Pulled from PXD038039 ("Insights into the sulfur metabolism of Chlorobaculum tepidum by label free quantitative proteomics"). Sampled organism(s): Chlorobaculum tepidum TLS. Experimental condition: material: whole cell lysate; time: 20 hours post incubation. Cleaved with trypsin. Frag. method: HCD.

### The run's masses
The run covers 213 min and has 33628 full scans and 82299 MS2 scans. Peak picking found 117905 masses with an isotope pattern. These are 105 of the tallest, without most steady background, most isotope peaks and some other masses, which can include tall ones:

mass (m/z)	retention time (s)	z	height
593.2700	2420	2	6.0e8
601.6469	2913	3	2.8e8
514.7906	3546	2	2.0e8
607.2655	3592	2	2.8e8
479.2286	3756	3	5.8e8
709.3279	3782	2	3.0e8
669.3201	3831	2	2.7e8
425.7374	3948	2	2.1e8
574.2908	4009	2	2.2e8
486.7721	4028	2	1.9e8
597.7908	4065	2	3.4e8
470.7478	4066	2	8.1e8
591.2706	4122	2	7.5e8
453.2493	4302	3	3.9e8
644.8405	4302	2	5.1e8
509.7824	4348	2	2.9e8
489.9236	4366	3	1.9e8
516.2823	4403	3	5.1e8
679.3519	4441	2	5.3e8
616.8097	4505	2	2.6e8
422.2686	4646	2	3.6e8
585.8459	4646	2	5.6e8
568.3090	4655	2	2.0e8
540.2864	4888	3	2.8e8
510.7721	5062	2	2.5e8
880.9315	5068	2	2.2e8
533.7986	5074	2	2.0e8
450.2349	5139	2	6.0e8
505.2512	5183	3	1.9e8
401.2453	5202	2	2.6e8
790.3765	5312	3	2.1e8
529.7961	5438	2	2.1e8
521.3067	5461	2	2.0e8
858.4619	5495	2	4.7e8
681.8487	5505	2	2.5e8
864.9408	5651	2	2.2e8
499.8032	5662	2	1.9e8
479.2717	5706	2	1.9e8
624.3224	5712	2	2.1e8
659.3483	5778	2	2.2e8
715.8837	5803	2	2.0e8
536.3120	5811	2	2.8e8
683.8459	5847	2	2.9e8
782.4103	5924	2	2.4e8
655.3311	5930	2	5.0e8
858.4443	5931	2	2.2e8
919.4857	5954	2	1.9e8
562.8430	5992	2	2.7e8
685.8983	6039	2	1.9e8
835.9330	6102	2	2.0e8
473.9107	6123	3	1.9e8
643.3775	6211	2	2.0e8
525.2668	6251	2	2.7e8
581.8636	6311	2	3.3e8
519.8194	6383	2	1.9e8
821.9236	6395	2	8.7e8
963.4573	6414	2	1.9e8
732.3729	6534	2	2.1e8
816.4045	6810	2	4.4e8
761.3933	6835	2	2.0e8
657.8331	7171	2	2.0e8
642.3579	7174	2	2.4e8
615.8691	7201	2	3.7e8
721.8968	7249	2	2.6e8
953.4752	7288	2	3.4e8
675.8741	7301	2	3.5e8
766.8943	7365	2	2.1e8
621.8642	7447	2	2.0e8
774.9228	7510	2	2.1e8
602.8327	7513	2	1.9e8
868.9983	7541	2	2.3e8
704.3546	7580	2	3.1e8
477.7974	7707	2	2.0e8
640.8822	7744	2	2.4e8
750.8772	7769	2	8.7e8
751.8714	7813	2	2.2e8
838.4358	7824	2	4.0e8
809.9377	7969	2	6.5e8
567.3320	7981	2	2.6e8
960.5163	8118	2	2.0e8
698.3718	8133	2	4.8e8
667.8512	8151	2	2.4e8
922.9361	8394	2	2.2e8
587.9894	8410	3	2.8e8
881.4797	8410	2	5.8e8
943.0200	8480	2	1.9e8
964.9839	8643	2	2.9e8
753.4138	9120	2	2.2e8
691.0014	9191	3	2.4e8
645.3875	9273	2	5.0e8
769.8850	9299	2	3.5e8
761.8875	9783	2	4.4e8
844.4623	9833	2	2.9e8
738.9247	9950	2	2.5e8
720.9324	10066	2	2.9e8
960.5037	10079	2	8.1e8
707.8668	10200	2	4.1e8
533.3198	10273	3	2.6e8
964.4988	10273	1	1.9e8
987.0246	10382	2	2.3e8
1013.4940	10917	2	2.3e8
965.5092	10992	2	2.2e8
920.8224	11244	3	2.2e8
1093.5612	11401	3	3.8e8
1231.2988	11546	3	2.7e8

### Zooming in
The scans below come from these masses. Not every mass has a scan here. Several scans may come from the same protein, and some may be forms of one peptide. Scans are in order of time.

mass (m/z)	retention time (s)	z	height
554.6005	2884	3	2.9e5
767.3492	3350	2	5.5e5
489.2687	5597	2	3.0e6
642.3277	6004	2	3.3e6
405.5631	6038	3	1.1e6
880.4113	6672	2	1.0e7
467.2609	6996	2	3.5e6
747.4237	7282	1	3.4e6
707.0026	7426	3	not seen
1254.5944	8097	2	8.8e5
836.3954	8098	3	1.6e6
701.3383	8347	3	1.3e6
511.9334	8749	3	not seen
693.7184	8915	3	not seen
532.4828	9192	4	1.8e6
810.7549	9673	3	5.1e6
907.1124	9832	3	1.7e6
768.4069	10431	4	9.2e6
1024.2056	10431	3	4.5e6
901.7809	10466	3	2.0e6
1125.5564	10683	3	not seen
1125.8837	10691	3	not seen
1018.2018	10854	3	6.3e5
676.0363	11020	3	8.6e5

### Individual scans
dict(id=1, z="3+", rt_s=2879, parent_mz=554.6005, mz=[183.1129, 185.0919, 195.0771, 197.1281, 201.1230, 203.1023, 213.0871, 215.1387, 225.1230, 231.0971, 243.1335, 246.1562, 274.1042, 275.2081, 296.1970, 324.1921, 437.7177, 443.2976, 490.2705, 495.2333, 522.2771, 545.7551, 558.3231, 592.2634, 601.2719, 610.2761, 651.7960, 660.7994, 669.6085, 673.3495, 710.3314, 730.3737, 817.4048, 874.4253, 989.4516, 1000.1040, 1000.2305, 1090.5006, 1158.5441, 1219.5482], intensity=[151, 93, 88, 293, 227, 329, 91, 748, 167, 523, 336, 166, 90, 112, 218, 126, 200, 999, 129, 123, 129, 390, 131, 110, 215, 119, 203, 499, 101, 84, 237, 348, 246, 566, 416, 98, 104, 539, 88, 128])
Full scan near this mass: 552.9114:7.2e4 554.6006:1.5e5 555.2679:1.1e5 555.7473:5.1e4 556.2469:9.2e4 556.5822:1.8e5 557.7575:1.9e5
Putative peptide: ELVTETDGSGDDPAKK
Match confidence: 0.99
From: Glutathione-regulated potassium-efflux system protein KefC, putative (CT0716, Q8KEH3)
Peak labels: 183.1129 (VT-H2O internal), 185.0919 (DP-CO internal), 201.1230 (VT internal), 203.1023 (TE-CO internal), 213.0871 (DP internal), 215.1387 (a2+), 225.1230 (b2-H2O+), 231.0971 (TE internal), 243.1335 (b2+), 274.1042 (TDG internal), 275.2081 (y2+), 324.1921 (b3-H2O+), 437.7177 (y9++), 443.2976 (y4+), 495.2333 (y10++), 545.7551 (y11++), 558.3231 (y5+), 601.2719 (y12-H2O++), 610.2761 (y12++), 651.7960 (y13-H2O++), 660.7994 (y13++), 710.3314 (y14++), 730.3737 (y7+), 817.4048 (y8+), 874.4253 (y9+), 989.4516 (b10+), 1090.5006 (y11+), 1219.5482 (y12+)

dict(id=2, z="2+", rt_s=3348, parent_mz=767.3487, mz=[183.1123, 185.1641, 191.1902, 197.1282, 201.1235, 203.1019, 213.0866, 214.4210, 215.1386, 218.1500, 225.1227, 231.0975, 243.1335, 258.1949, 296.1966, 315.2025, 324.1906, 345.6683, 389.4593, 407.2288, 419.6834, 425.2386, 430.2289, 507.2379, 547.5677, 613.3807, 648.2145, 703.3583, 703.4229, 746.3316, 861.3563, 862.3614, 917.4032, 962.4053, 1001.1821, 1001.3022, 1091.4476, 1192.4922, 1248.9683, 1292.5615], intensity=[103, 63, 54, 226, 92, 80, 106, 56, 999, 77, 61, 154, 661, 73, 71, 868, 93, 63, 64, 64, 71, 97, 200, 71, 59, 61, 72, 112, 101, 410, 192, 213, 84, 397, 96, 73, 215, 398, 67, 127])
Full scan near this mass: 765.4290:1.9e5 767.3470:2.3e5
Relative to scan 1, the neutral mass is about 128.10 Da lighter. Shared peaks include that scan's b2+. Moved by the same mass: scan 1's y4+ to 315.2025 (y3+ here), y5+ to 430.2289 (y4+ here), y9+ to 746.3316 (y8+ here), y11+ to 962.4053 (y10+ here), y12+ to 1091.4476 (y11+ here).
Putative peptide: ELVTETDGSGDDPAK
Match confidence: 0.99
From: Glutathione-regulated potassium-efflux system protein KefC, putative (CT0716, Q8KEH3)
Peak labels: 201.1235 (y2-NH3+), 203.1019 (TE-CO internal), 213.0866 (DP internal), 215.1386 (a2+), 218.1500 (y2+), 225.1227 (b2-H2O+), 231.0975 (TE internal), 243.1335 (b2+), 315.2025 (y3+), 324.1906 (b3-H2O+), 425.2386 (b4-H2O+), 430.2289 (y4+), 746.3316 (y8+), 861.3563 (y9+), 962.4053 (y10+), 1091.4476 (y11+), 1192.4922 (y12+)

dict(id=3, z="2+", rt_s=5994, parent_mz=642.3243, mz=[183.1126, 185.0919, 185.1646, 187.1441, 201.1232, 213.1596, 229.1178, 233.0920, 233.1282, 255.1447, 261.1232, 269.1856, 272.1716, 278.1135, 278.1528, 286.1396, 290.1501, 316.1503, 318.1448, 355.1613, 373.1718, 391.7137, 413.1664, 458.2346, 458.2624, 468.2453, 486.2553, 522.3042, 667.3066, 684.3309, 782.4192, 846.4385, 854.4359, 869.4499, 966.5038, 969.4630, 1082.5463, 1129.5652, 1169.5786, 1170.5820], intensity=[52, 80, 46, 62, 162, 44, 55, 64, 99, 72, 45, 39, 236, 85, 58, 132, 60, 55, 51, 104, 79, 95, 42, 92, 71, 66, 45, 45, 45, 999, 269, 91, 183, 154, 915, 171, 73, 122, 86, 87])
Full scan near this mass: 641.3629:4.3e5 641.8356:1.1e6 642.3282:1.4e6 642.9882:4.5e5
Putative peptide: GPYPSPYYLAR
Match confidence: 0.99
From: Hydrogenase/sulfur reductase, beta subunit (hydB-1, Q8KB98)
Peak labels: 290.1501 (a3+), 318.1448 (b3+), 391.7137 (y6++), 522.3042 (y4+), 782.4192 (y6+), 869.4499 (y7+), 966.5038 (y8+), 1129.5652 (y9+)
Probable second peptide in the scan: ISLDGIPEGEPR, charge 2, m/z 641.83; its peaks: 201.1232 (b2+), 272.1716 (y2+), 458.2346 (y4+), 486.2553 (b5+), 684.3309 (y6+), 854.4359 (y8+), 969.4630 (y9+), 1082.5463 (y10+), 1169.5786 (y11+)

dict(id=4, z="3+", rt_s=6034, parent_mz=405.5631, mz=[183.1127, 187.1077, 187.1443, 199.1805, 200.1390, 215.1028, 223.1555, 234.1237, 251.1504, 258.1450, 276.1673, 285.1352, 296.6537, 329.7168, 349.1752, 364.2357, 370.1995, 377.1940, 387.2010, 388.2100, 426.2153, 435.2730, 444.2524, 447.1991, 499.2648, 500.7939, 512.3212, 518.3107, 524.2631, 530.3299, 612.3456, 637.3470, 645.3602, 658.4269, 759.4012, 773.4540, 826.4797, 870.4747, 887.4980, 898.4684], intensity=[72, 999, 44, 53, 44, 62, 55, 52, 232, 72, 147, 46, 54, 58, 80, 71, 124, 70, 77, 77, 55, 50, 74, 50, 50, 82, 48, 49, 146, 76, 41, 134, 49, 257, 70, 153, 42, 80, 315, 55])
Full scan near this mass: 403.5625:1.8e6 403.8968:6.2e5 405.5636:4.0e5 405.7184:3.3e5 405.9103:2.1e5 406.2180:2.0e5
Putative peptide: DVINDLRLEK
Match confidence: 0.90
From: Hydrogenase/sulfur reductase, beta subunit (hydB-1, Q8KB98)
Peak labels: 187.1077 (a2+), 215.1028 (b2+), 258.1450 (y2-H2O+), 329.7168 (y5++), 444.2524 (y7++), 499.2648 (NDLR internal), 500.7939 (y8++), 512.3212 (LRLE internal), 658.4269 (y5+), 773.4540 (y6+), 870.4747 (y7-NH3+), 887.4980 (y7+)

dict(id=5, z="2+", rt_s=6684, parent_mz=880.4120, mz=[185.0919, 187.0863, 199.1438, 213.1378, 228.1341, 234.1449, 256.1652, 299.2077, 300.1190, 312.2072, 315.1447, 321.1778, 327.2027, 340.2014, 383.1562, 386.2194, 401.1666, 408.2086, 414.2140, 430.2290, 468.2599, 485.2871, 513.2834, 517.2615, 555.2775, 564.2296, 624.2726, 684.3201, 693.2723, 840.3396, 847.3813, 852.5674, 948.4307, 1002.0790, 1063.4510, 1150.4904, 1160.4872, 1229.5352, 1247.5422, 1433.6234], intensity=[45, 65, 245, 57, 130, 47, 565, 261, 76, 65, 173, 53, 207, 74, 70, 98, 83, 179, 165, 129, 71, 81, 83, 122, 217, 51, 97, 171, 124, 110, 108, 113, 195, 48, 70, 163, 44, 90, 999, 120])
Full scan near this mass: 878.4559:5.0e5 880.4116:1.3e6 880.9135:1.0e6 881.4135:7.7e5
Putative peptide: VVGAWPSDTYEFSSSK
Match confidence: 0.99
From: Flavodoxin (fld, Q8KBP7)
Peak labels: 185.0919 (PS internal), 199.1438 (b2+), 228.1341 (VGA internal), 234.1449 (y2+), 256.1652 (b3+), 299.2077 (a4+), 300.1190 (PSD internal), 315.1447 (GAW internal), 321.1778 (y3+), 327.2027 (b4+), 401.1666 (PSDT internal), 408.2086 (y4+), 414.2140 (VGAW internal), 485.2871 (a5+), 513.2834 (b5+), 555.2775 (y5+), 564.2296 (PSDTY internal), 624.2726 (y11++), 684.3201 (y6+), 693.2723 (PSDTYE internal), 847.3813 (y7+), 948.4307 (y8+), 1063.4510 (y9+), 1150.4904 (y10+), 1229.5352 (y11-H2O+), 1247.5422 (y11+), 1433.6234 (y12+)

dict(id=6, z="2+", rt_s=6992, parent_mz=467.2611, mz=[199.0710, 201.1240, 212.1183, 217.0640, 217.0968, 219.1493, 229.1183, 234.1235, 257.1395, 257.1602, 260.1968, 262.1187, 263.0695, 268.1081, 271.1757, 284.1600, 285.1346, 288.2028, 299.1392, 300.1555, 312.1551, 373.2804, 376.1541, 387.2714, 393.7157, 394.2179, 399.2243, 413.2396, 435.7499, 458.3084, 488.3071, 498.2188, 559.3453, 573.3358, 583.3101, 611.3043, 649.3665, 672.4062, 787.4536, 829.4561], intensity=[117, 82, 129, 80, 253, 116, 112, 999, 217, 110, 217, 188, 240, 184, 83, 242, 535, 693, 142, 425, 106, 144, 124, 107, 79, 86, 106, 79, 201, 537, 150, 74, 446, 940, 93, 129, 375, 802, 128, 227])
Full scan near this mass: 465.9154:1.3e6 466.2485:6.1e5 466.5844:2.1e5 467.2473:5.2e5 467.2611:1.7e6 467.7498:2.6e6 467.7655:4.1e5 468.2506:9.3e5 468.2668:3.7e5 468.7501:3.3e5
Putative peptide: NFVDALVR
Match confidence: 0.99
From: Hydrogenase/sulfur reductase, beta subunit (hydB-1, Q8KB98)
Peak labels: 234.1235 (a2+), 257.1602 (y2-NH3+), 262.1187 (b2+), 300.1555 (DAL internal), 387.2714 (y3+), 399.2243 (VDAL internal), 458.3084 (y4+), 573.3358 (y5+), 672.4062 (y6+)
Probable second peptide in the scan: M[Oxidation]DIADLLK, charge 2, m/z 467.75; its peaks: 260.1968 (y2+), 263.0695 (b2+), 373.2804 (y3+), 376.1541 (b3+), 488.3071 (y4+), 559.3453 (y5+), 787.4536 (y7+)

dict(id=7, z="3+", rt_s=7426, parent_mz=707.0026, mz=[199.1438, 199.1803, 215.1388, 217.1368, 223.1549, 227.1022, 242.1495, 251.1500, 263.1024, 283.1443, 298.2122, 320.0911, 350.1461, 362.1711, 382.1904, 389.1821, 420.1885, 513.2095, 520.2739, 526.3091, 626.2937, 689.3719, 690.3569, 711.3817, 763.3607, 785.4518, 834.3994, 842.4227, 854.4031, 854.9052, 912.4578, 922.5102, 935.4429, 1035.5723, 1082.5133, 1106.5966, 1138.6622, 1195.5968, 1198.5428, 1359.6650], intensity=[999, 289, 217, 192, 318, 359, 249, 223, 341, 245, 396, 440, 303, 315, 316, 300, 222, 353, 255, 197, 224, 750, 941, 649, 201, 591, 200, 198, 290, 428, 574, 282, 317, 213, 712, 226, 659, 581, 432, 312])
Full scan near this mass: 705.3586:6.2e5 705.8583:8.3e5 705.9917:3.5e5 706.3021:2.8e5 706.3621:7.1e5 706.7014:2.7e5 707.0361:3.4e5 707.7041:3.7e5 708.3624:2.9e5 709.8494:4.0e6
Putative peptide: DGM[Oxidation]FVGLALDADNQEHLTR selected as M+1
Match confidence: 0.60
From: Flavodoxin (fld, Q8KBP7), if the peptide is right
Peak labels: 320.0911 (b3+), 526.3091 (y4+), 1198.5428 (y10+)

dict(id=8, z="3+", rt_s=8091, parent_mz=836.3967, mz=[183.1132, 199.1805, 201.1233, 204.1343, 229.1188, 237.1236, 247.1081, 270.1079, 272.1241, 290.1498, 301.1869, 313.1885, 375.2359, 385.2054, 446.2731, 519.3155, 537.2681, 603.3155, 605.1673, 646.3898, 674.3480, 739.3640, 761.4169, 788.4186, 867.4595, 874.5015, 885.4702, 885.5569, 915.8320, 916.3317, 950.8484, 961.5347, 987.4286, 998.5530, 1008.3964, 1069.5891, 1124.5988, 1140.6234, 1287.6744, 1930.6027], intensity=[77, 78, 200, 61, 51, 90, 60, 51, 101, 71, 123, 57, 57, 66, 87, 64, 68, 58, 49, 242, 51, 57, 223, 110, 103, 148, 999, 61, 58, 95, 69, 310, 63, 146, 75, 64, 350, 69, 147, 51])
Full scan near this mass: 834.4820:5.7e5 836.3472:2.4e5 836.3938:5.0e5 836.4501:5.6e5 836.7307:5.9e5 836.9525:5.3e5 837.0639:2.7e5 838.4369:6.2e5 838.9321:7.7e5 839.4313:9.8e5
Putative peptide: VTEDSADTSVNTYYSIDSIASIR
Match confidence: 0.90
From: Uncharacterized protein (CT0710, Q8KEH9)
Peak labels: 183.1132 (b2-H2O+), 201.1233 (b2+), 375.2359 (y3+), 446.2731 (y4+), 646.3898 (y6+), 761.4169 (y7+), 874.5015 (y8+), 961.5347 (y9+), 987.4286 (b10-H2O+), 1124.5988 (y10+)

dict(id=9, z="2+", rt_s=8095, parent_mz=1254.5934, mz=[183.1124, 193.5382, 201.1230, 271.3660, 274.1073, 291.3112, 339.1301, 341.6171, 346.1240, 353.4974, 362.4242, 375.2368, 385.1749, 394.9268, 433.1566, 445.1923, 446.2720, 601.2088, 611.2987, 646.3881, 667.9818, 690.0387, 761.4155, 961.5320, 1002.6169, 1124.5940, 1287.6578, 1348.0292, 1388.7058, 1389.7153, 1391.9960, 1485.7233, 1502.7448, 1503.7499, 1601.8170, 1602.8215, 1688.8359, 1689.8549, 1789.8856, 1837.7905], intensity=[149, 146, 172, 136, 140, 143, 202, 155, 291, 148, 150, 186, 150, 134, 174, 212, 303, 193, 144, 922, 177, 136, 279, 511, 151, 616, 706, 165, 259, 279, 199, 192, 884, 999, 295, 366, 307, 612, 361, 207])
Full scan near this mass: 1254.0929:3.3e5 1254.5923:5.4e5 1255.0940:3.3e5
Putative peptide: VTEDSADTSVNTYYSIDSIASIR selected as M+1
Match confidence: 0.99
From: Uncharacterized protein (CT0710, Q8KEH9)
Peak labels: 183.1124 (b2-H2O+), 201.1230 (b2+), 346.1240 (TED internal), 375.2368 (y3+), 433.1566 (TEDS internal), 445.1923 (b4+), 446.2720 (y4+), 646.3881 (y6+), 761.4155 (y7+), 961.5320 (y9+), 1124.5940 (y10+), 1287.6578 (y11+), 1388.7058 (y12+), 1389.7153 (y12+ 13C), 1485.7233 (y13-NH3+), 1502.7448 (y13+), 1503.7499 (y13+ 13C), 1601.8170 (y14+), 1602.8215 (y14+ 13C), 1688.8359 (y15+), 1789.8856 (y16+)

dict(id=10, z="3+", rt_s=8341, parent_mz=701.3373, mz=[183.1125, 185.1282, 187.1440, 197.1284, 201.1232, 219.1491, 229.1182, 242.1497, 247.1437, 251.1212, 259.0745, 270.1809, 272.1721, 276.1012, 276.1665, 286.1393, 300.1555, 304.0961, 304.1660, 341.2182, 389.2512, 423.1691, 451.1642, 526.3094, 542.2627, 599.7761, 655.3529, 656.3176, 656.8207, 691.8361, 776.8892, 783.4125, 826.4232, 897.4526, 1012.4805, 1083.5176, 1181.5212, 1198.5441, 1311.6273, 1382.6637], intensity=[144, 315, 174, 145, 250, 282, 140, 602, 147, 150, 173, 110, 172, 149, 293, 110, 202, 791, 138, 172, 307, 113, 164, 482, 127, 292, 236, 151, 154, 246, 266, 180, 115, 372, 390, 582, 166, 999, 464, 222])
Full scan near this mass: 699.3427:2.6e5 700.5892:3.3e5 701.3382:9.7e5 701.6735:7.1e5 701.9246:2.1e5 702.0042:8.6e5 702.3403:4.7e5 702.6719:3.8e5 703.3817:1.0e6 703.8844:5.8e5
Putative peptide: DGMFVGLALDADNQEHLTR
Match confidence: 0.99
From: Flavodoxin (fld, Q8KBP7)
Peak labels: 185.1282 (LA internal), 201.1232 (LD-CO internal), 219.1491 (FV-CO internal), 229.1182 (LD internal), 242.1497 (GLA internal), 247.1437 (FV internal), 270.1809 (VGL internal), 276.1012 (a3+), 276.1665 (y2+), 300.1555 (ALD internal), 304.0961 (b3+), 304.1660 (FVG internal), 341.2182 (VGLA internal), 389.2512 (y3+), 423.1691 (a4+), 451.1642 (b4+), 526.3094 (y4+), 542.2627 (y9++), 599.7761 (y10++), 655.3529 (y5+), 656.3176 (y11++), 656.8207 (y11++ 13C), 691.8361 (y12++), 776.8892 (y14++), 783.4125 (y6+), 826.4232 (y15++), 897.4526 (y7+), 1012.4805 (y8+), 1083.5176 (y9+), 1181.5212 (y10-NH3+), 1198.5441 (y10+), 1311.6273 (y11+), 1382.6637 (y12+)

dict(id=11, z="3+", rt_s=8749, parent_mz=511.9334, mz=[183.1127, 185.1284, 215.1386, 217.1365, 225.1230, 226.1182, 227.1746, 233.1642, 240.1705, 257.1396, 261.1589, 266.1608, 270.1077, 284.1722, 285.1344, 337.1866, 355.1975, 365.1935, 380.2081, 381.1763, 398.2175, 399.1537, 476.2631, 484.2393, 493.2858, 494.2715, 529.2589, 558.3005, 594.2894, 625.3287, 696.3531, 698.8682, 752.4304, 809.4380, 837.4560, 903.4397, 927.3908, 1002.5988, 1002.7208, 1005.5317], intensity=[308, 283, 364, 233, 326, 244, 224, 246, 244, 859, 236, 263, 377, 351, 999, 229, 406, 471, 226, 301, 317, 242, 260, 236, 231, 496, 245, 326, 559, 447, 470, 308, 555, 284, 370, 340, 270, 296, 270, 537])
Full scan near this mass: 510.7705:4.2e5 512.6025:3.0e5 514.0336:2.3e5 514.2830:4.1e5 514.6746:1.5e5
Putative peptide: HFLMPFREELSK
Match confidence: 0.99
From: Hydrogenase/sulfur reductase, beta subunit (hydB-1, Q8KB98)
Peak labels: 257.1396 (a2+), 285.1344 (b2+), 380.2081 (b3-H2O+), 398.2175 (b3+), 476.2631 (y4+), 494.2715 (y8-H2O++), 529.2589 (b4+), 594.2894 (b9++), 625.3287 (y10++), 698.8682 (y11++), 1005.5317 (y8+)

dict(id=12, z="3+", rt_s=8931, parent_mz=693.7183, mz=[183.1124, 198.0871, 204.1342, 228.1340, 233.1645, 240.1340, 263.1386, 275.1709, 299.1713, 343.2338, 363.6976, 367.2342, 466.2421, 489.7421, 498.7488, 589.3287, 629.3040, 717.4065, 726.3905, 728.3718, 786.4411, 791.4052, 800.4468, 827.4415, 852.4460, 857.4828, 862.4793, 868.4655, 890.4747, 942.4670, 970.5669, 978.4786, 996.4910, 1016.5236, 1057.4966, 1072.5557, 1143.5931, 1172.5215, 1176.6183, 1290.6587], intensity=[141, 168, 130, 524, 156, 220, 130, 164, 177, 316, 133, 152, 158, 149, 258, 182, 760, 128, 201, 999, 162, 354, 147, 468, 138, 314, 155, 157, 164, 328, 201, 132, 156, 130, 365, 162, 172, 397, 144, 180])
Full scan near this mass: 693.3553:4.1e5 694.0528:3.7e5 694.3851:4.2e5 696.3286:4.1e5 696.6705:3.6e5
Putative peptide: HFRVEPETILAQQEIIR
Match confidence: 0.90
From: Glutathione-regulated potassium-efflux system protein KefC, putative (CT0716, Q8KEH3)
Peak labels: 489.7421 (b8-H2O++), 498.7488 (b8++), 786.4411 (y6+), 857.4828 (y7+), 970.5669 (y8+), 978.4786 (b8-H2O+), 996.4910 (b8+)
Probable second peptide in the scan: VGAVHNVIFAGFAAHAITER, charge 3, m/z 694.05; its peaks: 228.1340 (b3+), 589.3287 (y5+), 726.3905 (y6+), 868.4655 (y8+), 1072.5557 (y10+), 1143.5931 (y11+), 1290.6587 (y12+)

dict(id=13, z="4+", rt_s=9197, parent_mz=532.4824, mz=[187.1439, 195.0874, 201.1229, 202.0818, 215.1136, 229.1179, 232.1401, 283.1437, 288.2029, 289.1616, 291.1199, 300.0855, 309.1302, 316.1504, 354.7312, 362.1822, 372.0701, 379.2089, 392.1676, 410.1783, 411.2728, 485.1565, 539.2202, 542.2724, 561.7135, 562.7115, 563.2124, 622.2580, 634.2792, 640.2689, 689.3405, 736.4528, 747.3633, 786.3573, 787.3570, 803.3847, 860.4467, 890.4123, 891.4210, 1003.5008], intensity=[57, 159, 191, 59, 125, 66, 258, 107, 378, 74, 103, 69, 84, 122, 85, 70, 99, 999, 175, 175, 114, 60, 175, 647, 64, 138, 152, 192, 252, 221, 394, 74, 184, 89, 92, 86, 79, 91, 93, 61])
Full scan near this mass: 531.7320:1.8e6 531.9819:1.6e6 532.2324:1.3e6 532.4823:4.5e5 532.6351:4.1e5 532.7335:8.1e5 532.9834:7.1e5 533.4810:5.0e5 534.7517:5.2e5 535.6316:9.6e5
Putative peptide: not identified

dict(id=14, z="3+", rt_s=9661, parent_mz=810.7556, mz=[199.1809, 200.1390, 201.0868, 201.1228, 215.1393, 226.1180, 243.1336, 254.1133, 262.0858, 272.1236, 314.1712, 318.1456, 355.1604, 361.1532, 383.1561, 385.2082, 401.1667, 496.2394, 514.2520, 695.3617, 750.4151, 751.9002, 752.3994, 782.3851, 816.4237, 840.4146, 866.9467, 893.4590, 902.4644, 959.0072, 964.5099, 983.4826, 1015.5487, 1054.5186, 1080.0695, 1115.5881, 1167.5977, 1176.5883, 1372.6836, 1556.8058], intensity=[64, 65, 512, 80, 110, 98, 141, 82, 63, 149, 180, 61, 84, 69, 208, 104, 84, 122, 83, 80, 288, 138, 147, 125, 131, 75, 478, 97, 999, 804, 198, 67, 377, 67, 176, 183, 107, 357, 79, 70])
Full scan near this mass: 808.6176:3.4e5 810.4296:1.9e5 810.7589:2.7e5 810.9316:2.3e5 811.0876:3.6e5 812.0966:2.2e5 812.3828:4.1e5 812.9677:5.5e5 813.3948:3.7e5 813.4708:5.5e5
Putative peptide: EAAELIATEIGRPDVDLFEVSR
Match confidence: 0.99
From: Flavodoxin (fld, Q8KBP7)
Peak labels: 201.0868 (b2+), 215.1393 (EL-CO internal), 243.1336 (EL internal), 254.1133 (b3-H2O+), 272.1236 (b3+), 314.1712 (AEL internal), 383.1561 (b4-H2O+), 385.2082 (AAEL internal), 401.1667 (b4+), 496.2394 (b5-H2O+), 514.2520 (b5+), 695.3617 (y12++), 750.4151 (y6+), 751.9002 (y13++), 752.3994 (y13++ 13C), 816.4237 (y14++), 866.9467 (y15++), 893.4590 (y16-H2O++), 902.4644 (y16++), 959.0072 (y17++), 964.5099 (y8+), 1015.5487 (y18++), 1080.0695 (y19++), 1115.5881 (y20++), 1176.5883 (y10+), 1372.6836 (y12-NH3+)

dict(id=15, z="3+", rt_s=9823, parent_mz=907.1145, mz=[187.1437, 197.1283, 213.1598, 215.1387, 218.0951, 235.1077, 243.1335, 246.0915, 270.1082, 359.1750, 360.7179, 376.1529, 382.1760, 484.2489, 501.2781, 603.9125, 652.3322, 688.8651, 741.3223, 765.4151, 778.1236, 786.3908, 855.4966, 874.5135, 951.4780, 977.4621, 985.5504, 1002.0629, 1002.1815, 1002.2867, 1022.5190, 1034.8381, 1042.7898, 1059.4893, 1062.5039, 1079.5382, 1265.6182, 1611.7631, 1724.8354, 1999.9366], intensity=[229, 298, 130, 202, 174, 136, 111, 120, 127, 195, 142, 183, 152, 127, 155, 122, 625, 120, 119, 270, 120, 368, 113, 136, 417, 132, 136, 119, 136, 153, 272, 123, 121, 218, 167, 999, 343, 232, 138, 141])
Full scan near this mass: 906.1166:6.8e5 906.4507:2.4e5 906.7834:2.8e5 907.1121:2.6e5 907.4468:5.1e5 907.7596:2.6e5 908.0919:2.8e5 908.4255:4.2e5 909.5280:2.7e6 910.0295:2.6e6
Putative peptide: LTEYDM[Oxidation]LIIGTSTWGAGELPHGWR
Match confidence: 0.90
From: Flavodoxin (fld, Q8KBP7)
Peak labels: 187.1437 (a2+), 197.1283 (b2-H2O+), 215.1387 (b2+), 243.1335 (EL internal), 376.1529 (DM[Oxidation]L internal), 652.3322 (y5+), 765.4151 (y6+), 951.4780 (y8+), 977.4621 (b8-H2O+), 1022.5190 (y9+), 1062.5039 (y10-NH3+), 1079.5382 (y10+), 1265.6182 (y11+), 1611.7631 (y15+), 1724.8354 (y16+)
Probable second peptide in the scan: NMITGAAQMDGAILVVAGTDGPMPQTR, charge 3, m/z 905.78; its peaks: 246.0915 (b2+), 359.1750 (b3+), 501.2781 (y4+), 786.3908 (y7+), 1059.4893 (y10+)

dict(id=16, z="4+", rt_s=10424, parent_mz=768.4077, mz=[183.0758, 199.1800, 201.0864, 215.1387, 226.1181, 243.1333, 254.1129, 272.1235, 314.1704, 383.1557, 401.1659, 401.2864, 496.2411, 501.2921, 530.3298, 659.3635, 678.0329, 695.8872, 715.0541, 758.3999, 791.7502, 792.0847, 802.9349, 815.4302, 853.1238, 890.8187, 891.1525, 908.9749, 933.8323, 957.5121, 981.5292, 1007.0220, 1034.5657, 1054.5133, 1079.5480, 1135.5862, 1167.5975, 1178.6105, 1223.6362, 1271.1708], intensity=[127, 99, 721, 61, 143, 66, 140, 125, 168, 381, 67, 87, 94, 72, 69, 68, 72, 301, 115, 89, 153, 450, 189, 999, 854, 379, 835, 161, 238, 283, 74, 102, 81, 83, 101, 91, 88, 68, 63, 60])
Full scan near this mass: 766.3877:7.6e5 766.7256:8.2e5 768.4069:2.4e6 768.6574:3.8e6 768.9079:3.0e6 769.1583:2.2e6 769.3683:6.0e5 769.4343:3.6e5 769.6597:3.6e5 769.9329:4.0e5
Relative to scan 14, this peptide measures about 640.36 Da heavier. Recurring here: that scan's b2+, b3+ and b4+.
Putative peptide: EAAELIATEIGRPDVDLFEVSREELLR
Match confidence: 0.99
From: Flavodoxin (fld, Q8KBP7)
Peak labels: 183.0758 (b2-H2O+), 201.0864 (b2+), 215.1387 (EL-CO internal), 243.1333 (EL internal), 254.1129 (b3-H2O+), 272.1235 (b3+), 314.1704 (AEL internal), 383.1557 (b4-H2O+), 401.1659 (b4+), 401.2864 (y3+), 496.2411 (b5-H2O+), 501.2921 (y8++), 530.3298 (y4+), 695.8872 (y11++), 715.0541 (y18+++), 791.7502 (y20+++), 802.9349 (y13++), 815.4302 (y21+++), 853.1238 (y22+++), 890.8187 (y23+++), 891.1525 (y23+++ 13C), 908.9749 (y15++), 933.8323 (y24+++), 957.5121 (y25+++), 1007.0220 (y17-NH3++), 1178.6105 (y20-NH3++)

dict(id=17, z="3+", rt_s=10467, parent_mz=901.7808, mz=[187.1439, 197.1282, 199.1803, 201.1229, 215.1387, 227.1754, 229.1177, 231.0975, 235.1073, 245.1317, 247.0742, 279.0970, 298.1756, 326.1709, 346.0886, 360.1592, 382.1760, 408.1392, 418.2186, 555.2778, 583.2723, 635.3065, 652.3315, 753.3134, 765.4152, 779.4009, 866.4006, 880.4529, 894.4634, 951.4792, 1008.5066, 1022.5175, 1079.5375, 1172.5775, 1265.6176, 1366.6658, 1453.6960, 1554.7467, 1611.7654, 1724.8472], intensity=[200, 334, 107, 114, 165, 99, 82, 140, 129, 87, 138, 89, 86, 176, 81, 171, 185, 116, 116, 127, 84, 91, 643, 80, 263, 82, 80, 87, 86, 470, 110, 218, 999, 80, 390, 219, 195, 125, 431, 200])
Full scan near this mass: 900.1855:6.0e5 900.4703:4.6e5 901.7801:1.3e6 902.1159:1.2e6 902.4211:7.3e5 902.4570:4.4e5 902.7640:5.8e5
Relative to scan 15, this peptide measures about 16.00 Da lighter. Shared peaks include that scan's y5+, y6+, y8+, y9+, y10+, y11+, y15+ and y16+.
Putative peptide: LTEYDMLIIGTSTWGAGELPHGWR
Match confidence: 0.99
From: Flavodoxin (fld, Q8KBP7)
Peak labels: 187.1439 (a2+), 197.1282 (b2-H2O+), 199.1803 (LI-CO internal), 215.1387 (b2+), 227.1754 (LI internal), 231.0975 (TE internal), 245.1317 (ML internal), 247.0742 (DM internal), 279.0970 (YD internal), 326.1709 (b3-H2O+), 360.1592 (DML internal), 408.1392 (EYD internal), 418.2186 (y3+), 555.2778 (y4+), 635.3065 (y5-NH3+), 652.3315 (y5+), 753.3134 (b6+), 765.4152 (y6+), 866.4006 (b7+), 894.4634 (y7+), 951.4792 (y8+), 1022.5175 (y9+), 1079.5375 (y10+), 1265.6176 (y11+), 1366.6658 (y12+), 1453.6960 (y13+), 1554.7467 (y14+), 1611.7654 (y15+), 1724.8472 (y16+)

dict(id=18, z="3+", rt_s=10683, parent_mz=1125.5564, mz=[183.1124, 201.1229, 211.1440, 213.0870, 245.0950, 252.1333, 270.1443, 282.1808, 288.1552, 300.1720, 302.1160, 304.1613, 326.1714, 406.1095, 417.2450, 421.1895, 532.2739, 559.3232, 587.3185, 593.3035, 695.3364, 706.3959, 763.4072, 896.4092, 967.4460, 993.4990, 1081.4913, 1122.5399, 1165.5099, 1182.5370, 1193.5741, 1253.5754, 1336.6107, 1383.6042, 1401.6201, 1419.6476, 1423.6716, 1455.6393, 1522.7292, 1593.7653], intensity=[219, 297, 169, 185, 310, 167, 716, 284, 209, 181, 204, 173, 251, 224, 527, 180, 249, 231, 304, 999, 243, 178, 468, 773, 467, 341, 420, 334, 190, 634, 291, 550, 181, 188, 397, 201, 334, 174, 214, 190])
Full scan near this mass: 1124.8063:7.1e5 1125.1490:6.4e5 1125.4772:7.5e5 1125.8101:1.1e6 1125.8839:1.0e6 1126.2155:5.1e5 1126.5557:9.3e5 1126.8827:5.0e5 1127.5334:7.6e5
Putative peptide: WSQGEAGATVLDGEPIAVAVTEAETEGLPSSFR
Match confidence: 0.90
From: DUF4391 domain-containing protein (CT0907, Q8KDY7)
Peak labels: 282.1808 (PIA internal), 593.3035 (y5+), 706.3959 (y6+), 763.4072 (y7+), 993.4990 (y9+), 1122.5399 (y10+), 1193.5741 (y11+), 1383.6042 (b14-H2O+), 1401.6201 (b14+), 1423.6716 (y13+), 1522.7292 (y14+), 1593.7653 (y15+)

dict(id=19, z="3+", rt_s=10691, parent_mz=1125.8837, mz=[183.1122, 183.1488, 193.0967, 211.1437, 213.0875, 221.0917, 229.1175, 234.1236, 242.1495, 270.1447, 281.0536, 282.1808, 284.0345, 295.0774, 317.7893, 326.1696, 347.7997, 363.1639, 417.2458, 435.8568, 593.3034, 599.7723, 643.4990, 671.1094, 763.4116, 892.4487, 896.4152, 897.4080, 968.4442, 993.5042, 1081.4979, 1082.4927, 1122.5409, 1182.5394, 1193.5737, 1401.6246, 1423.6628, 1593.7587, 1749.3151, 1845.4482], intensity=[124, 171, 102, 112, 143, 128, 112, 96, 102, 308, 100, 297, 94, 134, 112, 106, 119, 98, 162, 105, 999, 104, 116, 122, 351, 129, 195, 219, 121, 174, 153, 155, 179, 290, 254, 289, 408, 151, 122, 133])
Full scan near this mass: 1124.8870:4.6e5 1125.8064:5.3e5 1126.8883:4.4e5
Putative peptide: WSQGEAGATVLDGEPIAVAVTEAETEGLPSSFR selected as M+1
Match confidence: 0.90
From: DUF4391 domain-containing protein (CT0907, Q8KDY7)
Peak labels: 242.1495 (AVA internal), 282.1808 (PIA internal), 593.3034 (y5+), 763.4116 (y7+), 892.4487 (y8+), 993.5042 (y9+), 1122.5409 (y10+), 1193.5737 (y11+), 1401.6246 (b14+), 1423.6628 (y13+), 1593.7587 (y15+)

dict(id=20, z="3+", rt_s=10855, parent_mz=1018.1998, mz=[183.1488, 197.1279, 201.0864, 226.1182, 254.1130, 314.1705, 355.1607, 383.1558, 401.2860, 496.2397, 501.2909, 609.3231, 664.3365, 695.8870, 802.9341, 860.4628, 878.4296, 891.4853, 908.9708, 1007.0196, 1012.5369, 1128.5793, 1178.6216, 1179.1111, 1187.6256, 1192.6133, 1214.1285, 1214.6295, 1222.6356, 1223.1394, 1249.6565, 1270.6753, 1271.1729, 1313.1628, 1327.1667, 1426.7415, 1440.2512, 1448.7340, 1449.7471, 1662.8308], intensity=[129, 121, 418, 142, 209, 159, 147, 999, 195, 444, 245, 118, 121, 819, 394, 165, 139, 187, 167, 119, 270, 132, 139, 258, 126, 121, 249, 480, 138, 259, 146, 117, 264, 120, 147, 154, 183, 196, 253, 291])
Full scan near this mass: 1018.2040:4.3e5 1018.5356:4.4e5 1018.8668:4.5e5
Putative peptide: EAAE[Dehydrated]LIATEIGRPDVDLFEVSREELLR
Match confidence: 0.15
Lower-ranked matches: EAAELIAT[Dehydrated]EIGRPDVDLFEVSREELLR (confidence 0.10); EAAELIATE[Dehydrated]IGRPDVDLFEVSREELLR (confidence 0.05)
From: Flavodoxin (fld, Q8KBP7), if the peptide is right
Peak labels for the first candidate: 201.0864 (b2+), 254.1130 (b3-H2O+), 355.1607 (a4+), 383.1558 (b4+), 401.2860 (y3+), 496.2397 (b5+), 501.2909 (y8++), 609.3231 (b6+), 695.8870 (y11++), 802.9341 (y13++), 908.9708 (y15++), 1007.0196 (y17-NH3++), 1214.1285 (y21-NH3++), 1214.6295 (y21-NH3++ 13C), 1222.6356 (y21++), 1223.1394 (y21++ 13C), 1270.6753 (y22-NH3++), 1271.1729 (y22-NH3++ 13C), 1448.7340 (b14+), 1449.7471 (b14+ 13C), 1662.8308 (b16+)

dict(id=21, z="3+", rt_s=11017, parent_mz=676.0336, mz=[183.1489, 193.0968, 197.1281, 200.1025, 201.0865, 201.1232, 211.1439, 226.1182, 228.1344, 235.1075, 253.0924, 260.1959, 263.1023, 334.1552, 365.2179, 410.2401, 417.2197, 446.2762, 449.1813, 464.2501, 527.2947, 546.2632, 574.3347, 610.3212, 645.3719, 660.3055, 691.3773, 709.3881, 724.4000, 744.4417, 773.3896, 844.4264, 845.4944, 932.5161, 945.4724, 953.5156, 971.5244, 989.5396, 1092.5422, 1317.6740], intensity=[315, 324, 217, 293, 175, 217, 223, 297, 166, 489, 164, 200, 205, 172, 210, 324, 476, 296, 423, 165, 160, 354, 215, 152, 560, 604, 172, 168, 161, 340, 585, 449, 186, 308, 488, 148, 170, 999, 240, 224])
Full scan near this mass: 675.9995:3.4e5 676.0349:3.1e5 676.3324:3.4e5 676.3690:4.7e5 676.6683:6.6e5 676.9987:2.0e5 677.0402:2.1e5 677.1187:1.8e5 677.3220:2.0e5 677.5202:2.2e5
Putative peptide: EAPIAQVGASIGSTVAQWLK
Match confidence: 0.90
From: Chloride channel, putative (CT1391, Q8KCM3)
Peak labels: 201.0865 (b2+), 228.1344 (VGA internal), 260.1959 (y2+), 410.2401 (PIAQ internal), 446.2762 (y3+), 464.2501 (b5-H2O+), 574.3347 (y4+), 610.3212 (b6+), 645.3719 (y5+), 691.3773 (b7-H2O+), 709.3881 (b7+), 744.4417 (y6+), 845.4944 (y7+), 932.5161 (y8+), 971.5244 (y9-H2O+), 989.5396 (y9+)

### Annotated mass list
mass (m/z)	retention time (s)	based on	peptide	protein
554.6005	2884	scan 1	ELVTETDGSGDDPAKK	Glutathione-regulated potassium-efflux system protein KefC, putative (Q8KEH3)
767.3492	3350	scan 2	ELVTETDGSGDDPAK	Glutathione-regulated potassium-efflux system protein KefC, putative (Q8KEH3)
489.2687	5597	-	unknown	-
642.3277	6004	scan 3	GPYPSPYYLAR	hydB-1
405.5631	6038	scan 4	DVINDLRLEK	hydB-1
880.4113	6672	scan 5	VVGAWPSDTYEFSSSK	fld
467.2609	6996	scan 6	NFVDALVR	hydB-1
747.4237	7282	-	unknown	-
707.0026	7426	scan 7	DGM[Oxidation]FVGLALDADNQEHLTR selected as M+1 (uncertain)	fld, if the peptide is right
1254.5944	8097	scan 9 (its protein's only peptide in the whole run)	VTEDSADTSVNTYYSIDSIASIR selected as M+1	Uncharacterized protein (Q8KEH9) (rests on one peptide)
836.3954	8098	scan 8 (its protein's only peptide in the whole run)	VTEDSADTSVNTYYSIDSIASIR	Uncharacterized protein (Q8KEH9) (rests on one peptide)
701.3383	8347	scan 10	DGMFVGLALDADNQEHLTR	fld
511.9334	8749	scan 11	HFLMPFREELSK	hydB-1
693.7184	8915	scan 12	HFRVEPETILAQQEIIR	Glutathione-regulated potassium-efflux system protein KefC, putative (Q8KEH3)
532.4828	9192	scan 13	unknown	-
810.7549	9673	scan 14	EAAELIATEIGRPDVDLFEVSR	fld
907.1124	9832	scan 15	LTEYDM[Oxidation]LIIGTSTWGAGELPHGWR	fld
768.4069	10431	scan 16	EAAELIATEIGRPDVDLFEVSREELLR	fld
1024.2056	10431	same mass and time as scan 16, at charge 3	EAAELIATEIGRPDVDLFEVSREELLR	fld
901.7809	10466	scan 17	LTEYDMLIIGTSTWGAGELPHGWR	fld
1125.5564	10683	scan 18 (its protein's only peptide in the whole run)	WSQGEAGATVLDGEPIAVAVTEAETEGLPSSFR	DUF4391 domain-containing protein (Q8KDY7) (rests on one peptide)
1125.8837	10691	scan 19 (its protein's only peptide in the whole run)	WSQGEAGATVLDGEPIAVAVTEAETEGLPSSFR selected as M+1	DUF4391 domain-containing protein (Q8KDY7) (rests on one peptide)
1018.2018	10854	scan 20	EAAE[Dehydrated]LIATEIGRPDVDLFEVSREELLR (only a guess)	fld, if the peptide is right
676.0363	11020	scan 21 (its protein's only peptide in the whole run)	EAPIAQVGASIGSTVAQWLK	Chloride channel, putative (Q8KCM3) (rests on one peptide)

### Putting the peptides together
- Scans 1, 2 and 12: 3 peptides of Glutathione-regulated potassium-efflux system protein KefC, putative (CT0716, Q8KEH3). These scans cover residues 567-583 and 592-607 of its 619 residues.
- Scans 3, 4, 6 and 11: 4 peptides of Hydrogenase/sulfur reductase, beta subunit (hydB-1, Q8KB98). These scans cover residues 13-20, 64-75, 117-127 and 336-345 of its 359 residues.
- Scans 5, 10, 14, 15, 16 and 17: 5 peptides of Flavodoxin (fld, Q8KBP7). These scans cover residues 17-67, 116-131 and 135-153 of its 168 residues. Scans 7 and 20 may belong here too.